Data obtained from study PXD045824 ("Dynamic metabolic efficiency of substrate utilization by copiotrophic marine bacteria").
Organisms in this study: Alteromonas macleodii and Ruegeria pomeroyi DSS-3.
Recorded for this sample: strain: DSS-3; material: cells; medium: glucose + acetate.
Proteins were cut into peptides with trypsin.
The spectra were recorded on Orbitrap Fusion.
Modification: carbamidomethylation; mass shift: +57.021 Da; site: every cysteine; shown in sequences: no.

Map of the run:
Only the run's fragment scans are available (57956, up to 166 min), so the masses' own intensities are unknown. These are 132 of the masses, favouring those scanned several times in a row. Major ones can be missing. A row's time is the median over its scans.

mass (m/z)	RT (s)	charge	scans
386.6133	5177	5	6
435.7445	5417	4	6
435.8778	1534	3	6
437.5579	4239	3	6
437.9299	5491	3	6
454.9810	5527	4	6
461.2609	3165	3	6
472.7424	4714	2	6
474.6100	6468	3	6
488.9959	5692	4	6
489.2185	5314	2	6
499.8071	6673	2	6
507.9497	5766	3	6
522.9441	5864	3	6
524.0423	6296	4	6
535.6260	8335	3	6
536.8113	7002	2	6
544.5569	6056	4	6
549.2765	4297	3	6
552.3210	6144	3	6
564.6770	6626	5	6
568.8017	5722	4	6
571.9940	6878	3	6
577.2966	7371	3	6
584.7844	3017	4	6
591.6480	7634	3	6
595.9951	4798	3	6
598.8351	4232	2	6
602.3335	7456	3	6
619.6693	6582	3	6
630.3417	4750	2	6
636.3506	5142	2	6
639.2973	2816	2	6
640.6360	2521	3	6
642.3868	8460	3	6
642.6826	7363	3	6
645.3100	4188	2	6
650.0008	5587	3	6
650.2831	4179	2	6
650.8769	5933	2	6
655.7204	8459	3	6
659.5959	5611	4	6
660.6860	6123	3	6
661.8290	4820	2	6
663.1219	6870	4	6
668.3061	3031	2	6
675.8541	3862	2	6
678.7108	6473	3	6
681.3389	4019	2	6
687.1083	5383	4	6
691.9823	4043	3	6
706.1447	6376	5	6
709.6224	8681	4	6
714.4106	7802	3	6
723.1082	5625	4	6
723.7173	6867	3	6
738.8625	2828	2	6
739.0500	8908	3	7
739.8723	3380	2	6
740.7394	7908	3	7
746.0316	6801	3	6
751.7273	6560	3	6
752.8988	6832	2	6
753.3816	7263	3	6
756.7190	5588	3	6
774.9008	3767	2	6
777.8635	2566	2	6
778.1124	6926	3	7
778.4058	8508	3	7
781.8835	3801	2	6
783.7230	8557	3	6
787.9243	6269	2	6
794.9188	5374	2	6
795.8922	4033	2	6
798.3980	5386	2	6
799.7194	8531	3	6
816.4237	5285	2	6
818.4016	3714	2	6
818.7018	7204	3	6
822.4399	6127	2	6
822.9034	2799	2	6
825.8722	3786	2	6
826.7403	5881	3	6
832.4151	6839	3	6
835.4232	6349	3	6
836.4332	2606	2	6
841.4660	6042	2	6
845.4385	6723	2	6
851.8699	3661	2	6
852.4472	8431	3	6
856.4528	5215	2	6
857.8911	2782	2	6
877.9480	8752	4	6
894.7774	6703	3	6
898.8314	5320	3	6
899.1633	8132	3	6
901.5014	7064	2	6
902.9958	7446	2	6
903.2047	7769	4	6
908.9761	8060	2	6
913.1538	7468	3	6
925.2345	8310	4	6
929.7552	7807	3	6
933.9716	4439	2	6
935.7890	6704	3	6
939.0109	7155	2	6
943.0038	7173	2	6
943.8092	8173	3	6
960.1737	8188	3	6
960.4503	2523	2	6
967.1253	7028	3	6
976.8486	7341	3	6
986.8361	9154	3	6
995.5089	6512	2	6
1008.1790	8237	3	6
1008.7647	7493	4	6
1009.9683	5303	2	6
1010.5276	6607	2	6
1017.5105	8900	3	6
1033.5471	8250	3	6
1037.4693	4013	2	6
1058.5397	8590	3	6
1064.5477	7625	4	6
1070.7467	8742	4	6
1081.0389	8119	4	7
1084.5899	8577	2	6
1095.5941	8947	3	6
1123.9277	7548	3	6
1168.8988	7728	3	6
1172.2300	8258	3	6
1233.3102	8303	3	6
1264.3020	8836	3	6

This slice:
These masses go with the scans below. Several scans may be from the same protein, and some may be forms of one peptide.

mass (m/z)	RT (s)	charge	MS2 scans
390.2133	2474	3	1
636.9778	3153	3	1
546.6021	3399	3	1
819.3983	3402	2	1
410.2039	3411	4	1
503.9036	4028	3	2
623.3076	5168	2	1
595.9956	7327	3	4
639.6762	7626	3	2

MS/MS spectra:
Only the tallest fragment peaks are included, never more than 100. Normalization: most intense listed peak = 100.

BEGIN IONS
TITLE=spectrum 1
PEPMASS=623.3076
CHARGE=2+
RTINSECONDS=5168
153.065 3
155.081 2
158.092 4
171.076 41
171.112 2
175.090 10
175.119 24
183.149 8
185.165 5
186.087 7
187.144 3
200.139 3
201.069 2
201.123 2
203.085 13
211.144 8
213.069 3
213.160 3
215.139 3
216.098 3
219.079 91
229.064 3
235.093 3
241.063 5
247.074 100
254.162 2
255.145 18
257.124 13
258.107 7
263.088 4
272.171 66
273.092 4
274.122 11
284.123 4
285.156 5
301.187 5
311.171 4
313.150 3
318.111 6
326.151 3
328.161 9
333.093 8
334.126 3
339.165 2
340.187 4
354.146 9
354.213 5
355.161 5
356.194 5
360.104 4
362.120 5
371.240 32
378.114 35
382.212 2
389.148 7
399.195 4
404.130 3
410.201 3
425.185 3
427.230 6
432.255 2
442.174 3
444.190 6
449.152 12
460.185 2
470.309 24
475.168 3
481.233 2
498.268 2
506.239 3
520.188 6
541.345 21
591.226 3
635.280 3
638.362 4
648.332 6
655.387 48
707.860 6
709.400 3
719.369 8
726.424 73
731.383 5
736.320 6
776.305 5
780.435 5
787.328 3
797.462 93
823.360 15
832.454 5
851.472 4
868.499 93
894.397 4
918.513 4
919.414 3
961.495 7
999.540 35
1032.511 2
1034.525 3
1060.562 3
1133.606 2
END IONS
Top hit: DMMAAANAVVPR [99%]
From: Rhodanese-like domain protein (SPO2945, Q5LPA3)
Peak assignments: 158.09 [y1-NH3], 171.11 [int. AV], 175.09 [int. MA-CO], 175.12 [y1], 186.09 [int. AN], 203.09 [int. MA], 219.08 [a2], 229.06 [b2-H2O], 235.09 [int. MM-CO], 247.07 [b2], 254.16 [y2-H2O], 255.15 [y2-NH3], 257.12 [int. AAN], 263.09 [int. MM], 272.17 [y2], 274.12 [int. MAA], 285.16 [int. NAV], 328.16 [int. AAAN], 334.13 [int. MMA], 354.21 [y3-NH3], 356.19 [int. ANAV], 360.10 [b3-H2O], 371.24 [y3], 378.11 [b3], 449.15 [b4], 470.31 [y4], 520.19 [b5], 541.35 [y5], 591.23 [b6], 638.36 [y6-NH3], 655.39 [y6], 709.40 [y7-NH3], 726.42 [y7], 776.31 [b8], 780.44 [y8-NH3], 797.46 [y8], 851.47 [y9-NH3], 868.50 [y9], 999.54 [y10]

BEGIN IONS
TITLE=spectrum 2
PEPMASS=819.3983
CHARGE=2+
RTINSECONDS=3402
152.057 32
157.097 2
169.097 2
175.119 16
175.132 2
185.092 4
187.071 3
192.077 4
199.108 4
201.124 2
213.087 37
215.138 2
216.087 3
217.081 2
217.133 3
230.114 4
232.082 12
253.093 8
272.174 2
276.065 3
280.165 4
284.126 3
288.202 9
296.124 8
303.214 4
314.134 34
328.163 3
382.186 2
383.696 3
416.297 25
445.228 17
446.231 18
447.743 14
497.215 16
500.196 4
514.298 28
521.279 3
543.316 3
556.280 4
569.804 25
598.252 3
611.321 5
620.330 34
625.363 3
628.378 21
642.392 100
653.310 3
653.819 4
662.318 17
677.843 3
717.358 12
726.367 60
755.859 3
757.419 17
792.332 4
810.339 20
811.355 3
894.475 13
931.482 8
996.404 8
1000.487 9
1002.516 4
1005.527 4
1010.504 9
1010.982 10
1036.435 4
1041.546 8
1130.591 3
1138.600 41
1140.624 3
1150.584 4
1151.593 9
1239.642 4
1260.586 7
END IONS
Top hit: ADPDTPFHDPELRK [99%]
From: Rhodanese-like domain protein (SPO2945, Q5LPA3)
Peak assignments: 185.09 [int. DP-CO], 187.07 [b2], 199.11 [int. TP], 213.09 [int. DP], 217.08 [int. DT], 253.09 [int. HD], 284.13 [b3], 296.12 [int. PDT-H2O], 303.21 [y2], 314.13 [int. PDT], 382.19 [int. PFH], 416.30 [y3], 447.74 [y7^2+], 497.22 [int. PFHD], 500.20 [b5], 521.28 [y8^2+], 569.80 [y9^2+], 611.32 [y10-H2O^2+], 620.33 [y10^2+], 625.36 [y5-NH3], 642.39 [y5], 677.84 [y11^2+], 717.36 [y12-H2O^2+], 726.37 [y12^2+], 757.42 [y6], 894.48 [y7], 996.40 [b9], 1041.55 [y8], 1138.60 [y9], 1239.64 [y10]

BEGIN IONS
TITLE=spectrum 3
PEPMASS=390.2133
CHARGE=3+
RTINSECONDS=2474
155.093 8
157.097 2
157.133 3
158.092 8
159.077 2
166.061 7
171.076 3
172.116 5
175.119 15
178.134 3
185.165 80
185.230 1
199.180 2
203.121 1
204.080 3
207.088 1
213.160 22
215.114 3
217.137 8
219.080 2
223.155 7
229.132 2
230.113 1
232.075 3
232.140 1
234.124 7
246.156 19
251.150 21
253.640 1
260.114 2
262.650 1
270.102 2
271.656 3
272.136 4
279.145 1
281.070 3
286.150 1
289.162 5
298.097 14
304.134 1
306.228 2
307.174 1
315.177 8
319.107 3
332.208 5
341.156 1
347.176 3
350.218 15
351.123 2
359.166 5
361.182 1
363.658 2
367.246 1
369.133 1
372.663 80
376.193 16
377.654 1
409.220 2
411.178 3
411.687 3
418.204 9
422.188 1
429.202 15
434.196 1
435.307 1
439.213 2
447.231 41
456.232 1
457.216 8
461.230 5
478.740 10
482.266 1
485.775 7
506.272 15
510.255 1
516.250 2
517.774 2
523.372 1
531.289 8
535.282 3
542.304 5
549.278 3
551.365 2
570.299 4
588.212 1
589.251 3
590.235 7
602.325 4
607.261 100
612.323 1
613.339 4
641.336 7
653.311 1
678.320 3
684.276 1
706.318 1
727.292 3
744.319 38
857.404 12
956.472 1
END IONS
Top hit: VIVLHCASGGR [99%]
From: Rhodanese-like domain protein (SPO2945, Q5LPA3)
Peak assignments: 158.09 [y1-NH3], 159.08 [int. AS], 175.12 [y1], 185.17 [a2], 204.08 [int. CA-CO], 213.16 [b2], 215.11 [y2-NH3], 223.16 [int. LH-CO], 232.08 [int. CA], 232.14 [y2], 251.15 [int. LH], 270.10 [int. HC-CO], 272.14 [y3-NH3], 289.16 [y3], 298.10 [int. HC], 304.13 [y6^2+], 319.11 [int. CAS], 350.22 [int. VLH], 359.17 [y4-NH3], 363.66 [y7-H2O^2+], 369.13 [int. HCA], 372.66 [y7^2+], 376.19 [y4], 411.18 [int. LHC], 429.20 [y8^2+], 447.23 [y5], 478.74 [y9^2+], 535.28 [y10^2+], 589.25 [y6-H2O], 590.24 [y6-NH3], 607.26 [y6], 727.29 [y7-NH3], 744.32 [y7], 857.40 [y8], 956.47 [y9]

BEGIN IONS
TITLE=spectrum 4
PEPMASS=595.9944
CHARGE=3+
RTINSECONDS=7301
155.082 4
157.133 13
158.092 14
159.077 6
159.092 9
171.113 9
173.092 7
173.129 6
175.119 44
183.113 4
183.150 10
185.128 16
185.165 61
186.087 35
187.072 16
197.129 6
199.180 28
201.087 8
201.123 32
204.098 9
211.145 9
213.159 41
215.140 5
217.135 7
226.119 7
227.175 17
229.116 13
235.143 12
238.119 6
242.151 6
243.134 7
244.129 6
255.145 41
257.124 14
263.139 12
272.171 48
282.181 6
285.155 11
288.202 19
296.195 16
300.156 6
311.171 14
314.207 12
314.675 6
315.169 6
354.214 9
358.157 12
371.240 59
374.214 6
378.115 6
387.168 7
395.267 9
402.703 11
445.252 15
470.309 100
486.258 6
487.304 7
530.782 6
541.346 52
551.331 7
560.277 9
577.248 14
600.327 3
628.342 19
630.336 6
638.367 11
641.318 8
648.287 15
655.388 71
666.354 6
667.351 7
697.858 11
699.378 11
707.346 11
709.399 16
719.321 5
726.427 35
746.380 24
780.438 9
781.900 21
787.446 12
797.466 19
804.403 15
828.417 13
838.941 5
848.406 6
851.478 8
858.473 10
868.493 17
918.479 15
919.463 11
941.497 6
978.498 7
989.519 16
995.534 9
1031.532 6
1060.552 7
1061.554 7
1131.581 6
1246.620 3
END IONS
Relative to scan 1, the neutral mass is about 540.36 Da heavier. The peaks in common include that scan's y2, y3, y4, y5, y6, y7, y8 and y9. Shifted by that mass: that scan's b3 to 918.48 (b8 here), b4 to 989.52 (b9 here), b5 to 1060.55 (b10 here), b6 to 1131.58 (b11 here).
Top hit: VLTVKDMMAAANAVVPR [99%]
From: Rhodanese-like domain protein (SPO2945, Q5LPA3)
Peak assignments: 158.09 [y1-NH3], 171.11 [int. AV], 173.13 [int. TV-CO], 175.12 [y1], 183.11 [int. TV-H2O], 185.17 [a2], 186.09 [int. AN], 197.13 [int. VP], 201.12 [int. TV], 213.16 [b2], 215.14 [int. LT], 244.13 [int. KD], 255.15 [y2-NH3], 257.12 [int. AAN], 272.17 [y2], 285.16 [int. NAV], 296.20 [b3-H2O], 314.21 [b3], 354.21 [y3-NH3], 371.24 [y3], 378.12 [int. DMM], 395.27 [b4-H2O], 470.31 [y4], 486.26 [b9-H2O^2+], 530.78 [b10^2+], 541.35 [y5], 638.37 [y6-NH3], 655.39 [y6], 709.40 [y7-NH3], 726.43 [y7], 780.44 [y8-NH3], 797.47 [y8], 851.48 [y9-NH3], 868.49 [y9], 918.48 [b8], 989.52 [b9], 1060.55 [b10], 1061.55 [b10 isotope], 1131.58 [b11]

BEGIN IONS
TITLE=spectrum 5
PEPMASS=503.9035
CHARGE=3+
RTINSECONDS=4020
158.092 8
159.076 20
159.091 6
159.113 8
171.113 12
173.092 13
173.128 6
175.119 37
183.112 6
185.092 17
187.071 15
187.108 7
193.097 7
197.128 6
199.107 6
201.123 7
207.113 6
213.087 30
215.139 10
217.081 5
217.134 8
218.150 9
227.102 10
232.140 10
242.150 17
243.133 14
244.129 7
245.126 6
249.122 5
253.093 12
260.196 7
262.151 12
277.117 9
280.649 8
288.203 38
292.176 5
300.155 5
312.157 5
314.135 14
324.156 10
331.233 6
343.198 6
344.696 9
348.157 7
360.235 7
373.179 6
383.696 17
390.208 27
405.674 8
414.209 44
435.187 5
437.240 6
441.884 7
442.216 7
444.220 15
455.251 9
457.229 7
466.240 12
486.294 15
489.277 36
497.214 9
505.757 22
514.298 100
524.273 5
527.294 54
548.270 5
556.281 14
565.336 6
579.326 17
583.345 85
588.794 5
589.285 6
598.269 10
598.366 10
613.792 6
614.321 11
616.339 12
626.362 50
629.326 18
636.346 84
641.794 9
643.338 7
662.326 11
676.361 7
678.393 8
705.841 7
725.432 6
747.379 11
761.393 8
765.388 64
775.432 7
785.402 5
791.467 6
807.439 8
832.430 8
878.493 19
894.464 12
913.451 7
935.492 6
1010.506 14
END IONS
Relative to scan 2, the neutral mass is about 128.09 Da lighter. The peaks in common include that scan's b2. Shifted by that mass, divided by the ion's charge: scan 2's y2 to 175.12 (y1 here), y3 to 288.20 (y2 here), y5 to 514.30 (y4 here), y6 to 629.33 (y5 here), y7^2+ to 383.70 (y6^2+ here).
Top hit: ADPDTPFHDPELR [99%]
From: Rhodanese-like domain protein (SPO2945, Q5LPA3)
Peak assignments: 158.09 [y1-NH3], 159.08 [a2], 175.12 [y1], 187.07 [b2], 288.20 [y2], 314.14 [int. PDT], 383.70 [y6^2+], 441.88 [y11^3+], 442.22 [y11^3+ isotope], 457.23 [y7^2+], 497.21 [int. PFHD], 505.76 [y8^2+], 514.30 [y4], 556.28 [y9^2+], 613.79 [y10^2+], 629.33 [y5], 662.33 [y11^2+], 913.45 [y7], 1010.51 [y8]
Probably co-isolated: AGLEFVQSR [z=2] - 242.15 [b3], 262.15 [y2], 390.21 [y3], 489.28 [y4], 636.35 [y5], 765.39 [y6], 935.49 [y8]

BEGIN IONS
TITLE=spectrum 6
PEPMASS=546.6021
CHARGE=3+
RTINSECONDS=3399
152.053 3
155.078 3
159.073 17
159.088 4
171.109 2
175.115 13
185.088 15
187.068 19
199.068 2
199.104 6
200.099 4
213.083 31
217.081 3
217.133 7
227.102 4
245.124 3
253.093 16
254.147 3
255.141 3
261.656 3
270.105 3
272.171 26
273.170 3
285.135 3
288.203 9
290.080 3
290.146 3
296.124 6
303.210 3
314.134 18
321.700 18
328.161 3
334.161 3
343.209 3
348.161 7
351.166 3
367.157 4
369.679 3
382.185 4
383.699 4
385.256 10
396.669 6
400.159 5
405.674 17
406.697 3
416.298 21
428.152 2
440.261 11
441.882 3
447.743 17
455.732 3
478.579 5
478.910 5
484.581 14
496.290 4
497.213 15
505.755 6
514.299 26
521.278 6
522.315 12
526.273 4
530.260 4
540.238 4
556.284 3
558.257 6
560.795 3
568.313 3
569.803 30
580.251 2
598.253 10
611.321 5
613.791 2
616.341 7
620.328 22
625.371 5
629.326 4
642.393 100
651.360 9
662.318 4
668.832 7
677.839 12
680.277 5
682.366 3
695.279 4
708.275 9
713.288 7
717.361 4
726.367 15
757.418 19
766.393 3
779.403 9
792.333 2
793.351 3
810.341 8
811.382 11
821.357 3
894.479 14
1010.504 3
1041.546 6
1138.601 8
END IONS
Same neutral mass as scan 2, at another charge and at about the same time. The peaks in common include scan 2's y7^2+, y8, y8^2+, y9, y9^2+, y10^2+, y11^2+ and y12^2+.
Top hit: ADPDTPFHDPELRK [99%]
From: Rhodanese-like domain protein (SPO2945, Q5LPA3)
Peak assignments: 273.17 [y4^2+], 296.12 [int. PDT-H2O], 303.21 [y2], 314.13 [int. PDT], 321.70 [y5^2+], 382.19 [int. PFH], 400.16 [int. FHD], 416.30 [y3], 447.74 [y7^2+], 484.58 [y12^3+], 496.29 [int. PELR], 497.21 [int. PFHD], 521.28 [y8^2+], 558.26 [int. PDTPF], 560.80 [y9-H2O^2+], 569.80 [y9^2+], 611.32 [y10-H2O^2+], 620.33 [y10^2+], 625.37 [y5-NH3], 642.39 [y5], 668.83 [y11-H2O^2+], 677.84 [y11^2+], 717.36 [y12-H2O^2+], 726.37 [y12^2+], 757.42 [y6], 894.48 [y7], 1041.55 [y8], 1138.60 [y9]

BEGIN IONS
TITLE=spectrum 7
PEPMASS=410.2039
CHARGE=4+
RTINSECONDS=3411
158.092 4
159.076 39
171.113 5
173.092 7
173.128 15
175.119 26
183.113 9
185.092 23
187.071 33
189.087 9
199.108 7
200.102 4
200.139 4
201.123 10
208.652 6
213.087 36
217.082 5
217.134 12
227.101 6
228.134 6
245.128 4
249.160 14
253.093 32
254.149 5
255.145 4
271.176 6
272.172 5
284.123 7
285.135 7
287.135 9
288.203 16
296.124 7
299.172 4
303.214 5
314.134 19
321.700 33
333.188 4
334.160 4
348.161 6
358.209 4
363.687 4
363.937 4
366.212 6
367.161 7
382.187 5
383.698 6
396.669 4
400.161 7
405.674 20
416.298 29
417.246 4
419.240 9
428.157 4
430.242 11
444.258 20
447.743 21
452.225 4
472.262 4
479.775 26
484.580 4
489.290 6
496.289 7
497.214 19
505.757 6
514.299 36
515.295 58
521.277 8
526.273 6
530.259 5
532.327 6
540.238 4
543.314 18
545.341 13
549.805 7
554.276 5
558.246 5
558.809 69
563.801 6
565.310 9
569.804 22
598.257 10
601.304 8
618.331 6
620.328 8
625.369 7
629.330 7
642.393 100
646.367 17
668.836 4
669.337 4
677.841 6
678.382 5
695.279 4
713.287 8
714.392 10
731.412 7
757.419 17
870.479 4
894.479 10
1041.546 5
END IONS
The same neutral mass as scan 6, at another charge and at about the same time. Recurring here: that scan's y7, y7^2+, y8, y8^2+, y9^2+, y10^2+, y11^2+ and y12^3+.
Top hit: ADPDTPFHDPELRK [99%]
From: Rhodanese-like domain protein (SPO2945, Q5LPA3)
Peak assignments: 159.08 [a2], 187.07 [b2], 200.14 [y3-NH3^2+], 208.65 [y3^2+], 284.12 [b3], 296.12 [int. PDT-H2O], 303.21 [y2], 314.13 [int. PDT], 321.70 [y5^2+], 363.69 [y12^4+], 363.94 [y12^4+ isotope], 382.19 [int. PFH], 400.16 [int. FHD], 416.30 [y3], 447.74 [y7^2+], 452.23 [y11^3+], 484.58 [y12^3+], 496.29 [int. PELR], 497.21 [int. PFHD], 521.28 [y8^2+], 545.34 [y4], 569.80 [y9^2+], 620.33 [y10^2+], 625.37 [y5-NH3], 642.39 [y5], 668.84 [y11-H2O^2+], 669.34 [y11-H2O^2+ isotope], 677.84 [y11^2+], 757.42 [y6], 894.48 [y7], 1041.55 [y8]
Probably co-isolated: TANIFPR [z=2] - 173.09 [b2], 175.12 [y1], 272.17 [y2], 287.14 [b3], 419.24 [y3], 532.33 [y4], 646.37 [y5]

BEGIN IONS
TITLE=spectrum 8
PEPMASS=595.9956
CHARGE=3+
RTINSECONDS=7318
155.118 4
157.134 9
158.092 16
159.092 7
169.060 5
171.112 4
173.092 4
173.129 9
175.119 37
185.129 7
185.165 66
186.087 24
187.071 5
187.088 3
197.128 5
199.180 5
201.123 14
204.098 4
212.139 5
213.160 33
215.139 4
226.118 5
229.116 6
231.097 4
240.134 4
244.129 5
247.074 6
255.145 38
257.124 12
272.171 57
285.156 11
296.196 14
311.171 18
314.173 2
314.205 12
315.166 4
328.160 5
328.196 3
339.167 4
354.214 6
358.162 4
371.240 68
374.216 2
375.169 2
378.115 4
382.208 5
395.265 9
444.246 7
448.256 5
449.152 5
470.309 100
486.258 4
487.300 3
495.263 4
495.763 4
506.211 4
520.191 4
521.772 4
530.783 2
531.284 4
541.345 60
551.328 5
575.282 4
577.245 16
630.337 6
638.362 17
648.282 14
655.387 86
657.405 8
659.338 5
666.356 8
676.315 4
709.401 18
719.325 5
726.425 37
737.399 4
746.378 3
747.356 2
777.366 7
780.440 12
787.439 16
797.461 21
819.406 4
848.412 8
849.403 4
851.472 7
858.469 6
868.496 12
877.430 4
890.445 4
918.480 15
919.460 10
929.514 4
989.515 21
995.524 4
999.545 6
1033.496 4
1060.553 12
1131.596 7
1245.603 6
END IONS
Same precursor as scan 4 and at about the same time. The peaks in common include scan 4's y2, y3, y4, y5, y6, y7, y8 and y9.
Top hit: VLTVKDMMAAANAVVPR [99%]
From: Rhodanese-like domain protein (SPO2945, Q5LPA3)
Peak assignments: 158.09 [y1-NH3], 171.11 [int. AV], 173.13 [int. TV-CO], 175.12 [y1], 185.17 [a2], 186.09 [int. AN], 187.09 [int. AN isotope], 197.13 [int. VP], 201.12 [int. TV], 213.16 [b2], 215.14 [int. LT], 244.13 [int. KD], 247.07 [int. DM], 255.15 [y2-NH3], 257.12 [int. AAN], 272.17 [y2], 285.16 [int. NAV], 296.20 [b3-H2O], 314.21 [b3], 328.16 [int. AAAN], 328.20 [y6^2+], 354.21 [y3-NH3], 371.24 [y3], 375.17 [int. KDM], 378.12 [int. DMM], 395.27 [b4-H2O], 444.25 [int. TVKD], 449.15 [int. DMMA], 470.31 [y4], 486.26 [b9-H2O^2+], 495.26 [b9^2+], 495.76 [b9^2+ isotope], 506.21 [int. KDMM], 521.77 [b10-H2O^2+], 530.78 [b10^2+], 541.35 [y5], 638.36 [y6-NH3], 655.39 [y6], 709.40 [y7-NH3], 726.43 [y7], 780.44 [y8-NH3], 787.44 [b7], 797.46 [y8], 851.47 [y9-NH3], 868.50 [y9], 918.48 [b8], 989.52 [b9], 999.55 [y10], 1060.55 [b10], 1131.60 [b11], 1245.60 [y12]

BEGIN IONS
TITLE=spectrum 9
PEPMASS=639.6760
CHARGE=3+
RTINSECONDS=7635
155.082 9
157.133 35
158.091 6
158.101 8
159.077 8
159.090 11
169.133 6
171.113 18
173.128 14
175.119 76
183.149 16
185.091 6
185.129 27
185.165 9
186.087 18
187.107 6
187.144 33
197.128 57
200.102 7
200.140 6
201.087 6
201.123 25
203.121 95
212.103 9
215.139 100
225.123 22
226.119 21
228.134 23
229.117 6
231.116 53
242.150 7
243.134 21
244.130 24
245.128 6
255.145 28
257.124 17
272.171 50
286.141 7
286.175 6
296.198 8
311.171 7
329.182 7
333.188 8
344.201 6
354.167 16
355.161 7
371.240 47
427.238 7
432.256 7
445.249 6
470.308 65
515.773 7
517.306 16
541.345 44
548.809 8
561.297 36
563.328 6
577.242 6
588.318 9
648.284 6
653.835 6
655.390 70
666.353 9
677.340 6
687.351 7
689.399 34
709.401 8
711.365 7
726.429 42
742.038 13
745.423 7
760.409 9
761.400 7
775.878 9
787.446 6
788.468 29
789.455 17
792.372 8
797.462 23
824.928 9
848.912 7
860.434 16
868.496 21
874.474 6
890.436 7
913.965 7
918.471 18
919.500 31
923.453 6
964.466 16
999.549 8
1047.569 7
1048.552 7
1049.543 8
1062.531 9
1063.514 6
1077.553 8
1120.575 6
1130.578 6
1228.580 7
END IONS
Compared with scan 8, this peptide measures about 131.04 Da heavier. The peaks in common include scan 8's y3, y4, y5, y6, y7, y8, y9 and y10. Shifted by that mass: scan 8's b2 to 344.20 (b3 here), b3 to 445.25 (b4 here), b7 to 918.47 (b8 here).
Top hit: MVLTVKDMMAAANAVVPR [99%]
From: Rhodanese-like domain protein (SPO2945, Q5LPA3)
Peak assignments: 158.09 [y1-NH3], 169.13 [int. VP-CO], 171.11 [int. AV], 173.13 [int. TV-CO], 175.12 [y1], 186.09 [int. AN], 187.14 [int. LT-CO], 197.13 [int. VP], 201.12 [int. TV], 203.12 [a2], 215.14 [int. LT], 231.12 [b2], 244.13 [int. KD], 255.15 [y2-NH3], 257.12 [int. AAN], 272.17 [y2], 296.20 [int. VVP], 344.20 [b3], 371.24 [y3], 427.24 [b4-H2O], 445.25 [b4], 470.31 [y4], 541.35 [y5], 655.39 [y6], 687.35 [y13^2+], 709.40 [y7-NH3], 726.43 [y7], 787.45 [b7], 797.46 [y8], 868.50 [y9], 918.47 [b8], 999.55 [y10], 1130.58 [y11], 1228.58 [y12-NH3]
Probably co-isolated: EIELEDKFENMGAQMVKEVASR [z=4] - 243.13 [b2], 333.19 [y3], 432.26 [y4], 561.30 [y5], 689.40 [y6], 788.47 [y7], 919.50 [y8]

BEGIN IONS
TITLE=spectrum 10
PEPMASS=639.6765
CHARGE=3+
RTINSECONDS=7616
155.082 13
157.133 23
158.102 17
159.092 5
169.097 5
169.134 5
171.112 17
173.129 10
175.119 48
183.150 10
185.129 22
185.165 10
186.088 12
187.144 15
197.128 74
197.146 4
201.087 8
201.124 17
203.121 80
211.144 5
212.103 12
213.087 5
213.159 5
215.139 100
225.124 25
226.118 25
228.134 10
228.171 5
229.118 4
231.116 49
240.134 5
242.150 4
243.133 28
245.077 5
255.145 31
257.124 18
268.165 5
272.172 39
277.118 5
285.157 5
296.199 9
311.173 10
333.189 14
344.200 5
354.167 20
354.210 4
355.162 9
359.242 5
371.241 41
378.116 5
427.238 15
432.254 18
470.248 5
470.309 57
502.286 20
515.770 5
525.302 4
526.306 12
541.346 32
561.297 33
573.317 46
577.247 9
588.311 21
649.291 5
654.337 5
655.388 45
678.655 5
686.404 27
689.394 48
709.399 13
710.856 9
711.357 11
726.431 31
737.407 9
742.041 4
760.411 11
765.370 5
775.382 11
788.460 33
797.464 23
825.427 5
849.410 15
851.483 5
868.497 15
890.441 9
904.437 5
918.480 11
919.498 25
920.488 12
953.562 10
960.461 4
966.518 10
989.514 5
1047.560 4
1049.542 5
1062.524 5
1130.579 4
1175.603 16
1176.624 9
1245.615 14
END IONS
Same precursor as scan 9 and at about the same time. The peaks in common include scan 9's y3, y4, y5, y6, y7, y8, y9 and y11.
Top hit: MVLTVKDMMAAANAVVPR [99%]
From: Rhodanese-like domain protein (SPO2945, Q5LPA3)
Peak assignments: 175.12 [y1], 203.12 [a2], 231.12 [b2], 255.15 [y2-NH3], 257.12 [int. AAN], 272.17 [y2], 285.16 [int. NAV], 296.20 [int. VVP], 344.20 [b3], 354.21 [y3-NH3], 371.24 [y3], 378.12 [int. DMM], 427.24 [b4-H2O], 470.31 [y4], 526.31 [b5-H2O], 541.35 [y5], 655.39 [y6], 709.40 [y7-NH3], 726.43 [y7], 797.46 [y8], 868.50 [y9], 918.48 [b8], 1130.58 [y11], 1245.62 [y12]
Probably co-isolated: EIELEDKFENMGAQMVKEVASR [z=4] - 243.13 [b2], 333.19 [y3], 432.25 [y4], 561.30 [y5], 689.39 [y6], 788.46 [y7], 919.50 [y8], 1047.56 [y9]

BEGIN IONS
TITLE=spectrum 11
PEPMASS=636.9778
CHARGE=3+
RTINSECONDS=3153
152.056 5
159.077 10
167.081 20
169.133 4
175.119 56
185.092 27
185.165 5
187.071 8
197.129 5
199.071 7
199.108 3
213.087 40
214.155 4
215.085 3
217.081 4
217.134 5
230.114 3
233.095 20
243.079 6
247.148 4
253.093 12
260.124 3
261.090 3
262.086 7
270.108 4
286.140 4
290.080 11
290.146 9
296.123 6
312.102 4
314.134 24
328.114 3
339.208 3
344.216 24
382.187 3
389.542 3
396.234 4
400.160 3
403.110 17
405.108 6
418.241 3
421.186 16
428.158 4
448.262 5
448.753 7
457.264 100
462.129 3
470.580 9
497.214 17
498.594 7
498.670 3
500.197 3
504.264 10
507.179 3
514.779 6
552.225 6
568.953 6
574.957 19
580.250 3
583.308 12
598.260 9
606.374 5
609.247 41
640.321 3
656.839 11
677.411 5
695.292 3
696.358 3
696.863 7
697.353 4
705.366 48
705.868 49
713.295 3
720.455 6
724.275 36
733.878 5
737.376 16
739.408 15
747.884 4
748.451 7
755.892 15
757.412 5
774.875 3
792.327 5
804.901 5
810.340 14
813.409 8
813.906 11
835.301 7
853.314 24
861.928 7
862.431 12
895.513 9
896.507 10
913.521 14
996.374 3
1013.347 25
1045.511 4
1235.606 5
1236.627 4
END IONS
Relative to scan 7, the neutral mass is about 271.13 Da heavier. Shared peaks include that scan's b2. Shifted by that mass, divided by the ion's charge: scan 7's y3^2+ to 344.22 (y5^2+ here), y5 to 913.52 (y7 here), y5^2+ to 457.26 (y7^2+ here), y7^2+ to 583.31 (y9^2+ here), y8^2+ to 656.84 (y10^2+ here).
Top hit: ADPDTPFHDPELRKDR [99%]
From: Rhodanese-like domain protein (SPO2945, Q5LPA3)
Peak assignments: 159.08 [a2], 175.12 [y1], 187.07 [b2], 290.15 [y2], 296.12 [int. PDT-H2O], 314.13 [int. PDT], 328.11 [int. DPD], 344.22 [y5^2+], 382.19 [int. PFH], 400.16 [int. FHD], 418.24 [y3], 448.26 [y7-H2O^2+], 448.75 [y7-NH3^2+], 457.26 [y7^2+], 497.21 [int. PFHD], 500.20 [b5], 514.78 [y8^2+], 574.96 [y14^3+], 583.31 [y9^2+], 656.84 [y10^2+], 696.36 [y11-H2O^2+], 705.37 [y11^2+], 705.87 [y11^2+ isotope], 739.41 [int. PELRKD], 755.89 [y12^2+], 813.41 [y13^2+], 813.91 [y13^2+ isotope], 861.93 [y14^2+], 862.43 [y14^2+ isotope], 895.51 [y7-H2O], 913.52 [y7]

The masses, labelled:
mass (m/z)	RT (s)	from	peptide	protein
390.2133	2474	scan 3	VIVLHCASGGR	Rhodanese-like domain protein (Q5LPA3)
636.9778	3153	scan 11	ADPDTPFHDPELRKDR	Rhodanese-like domain protein (Q5LPA3)
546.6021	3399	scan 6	ADPDTPFHDPELRK	Rhodanese-like domain protein (Q5LPA3)
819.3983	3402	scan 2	ADPDTPFHDPELRK	Rhodanese-like domain protein (Q5LPA3)
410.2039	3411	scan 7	ADPDTPFHDPELRK	Rhodanese-like domain protein (Q5LPA3)
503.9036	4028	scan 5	ADPDTPFHDPELR	Rhodanese-like domain protein (Q5LPA3)
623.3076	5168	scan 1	DMMAAANAVVPR	Rhodanese-like domain protein (Q5LPA3)
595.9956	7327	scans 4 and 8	VLTVKDMMAAANAVVPR	Rhodanese-like domain protein (Q5LPA3)
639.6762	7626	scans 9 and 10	MVLTVKDMMAAANAVVPR	Rhodanese-like domain protein (Q5LPA3)

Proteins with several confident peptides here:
- Scans 1, 2, 3, 4, 5, 6, 7, 8, 9, 10 and 11: 7 peptides of Rhodanese-like domain protein (SPO2945, Q5LPA3). These scans cover residues 1-18 and 64-90 of its 127 residues.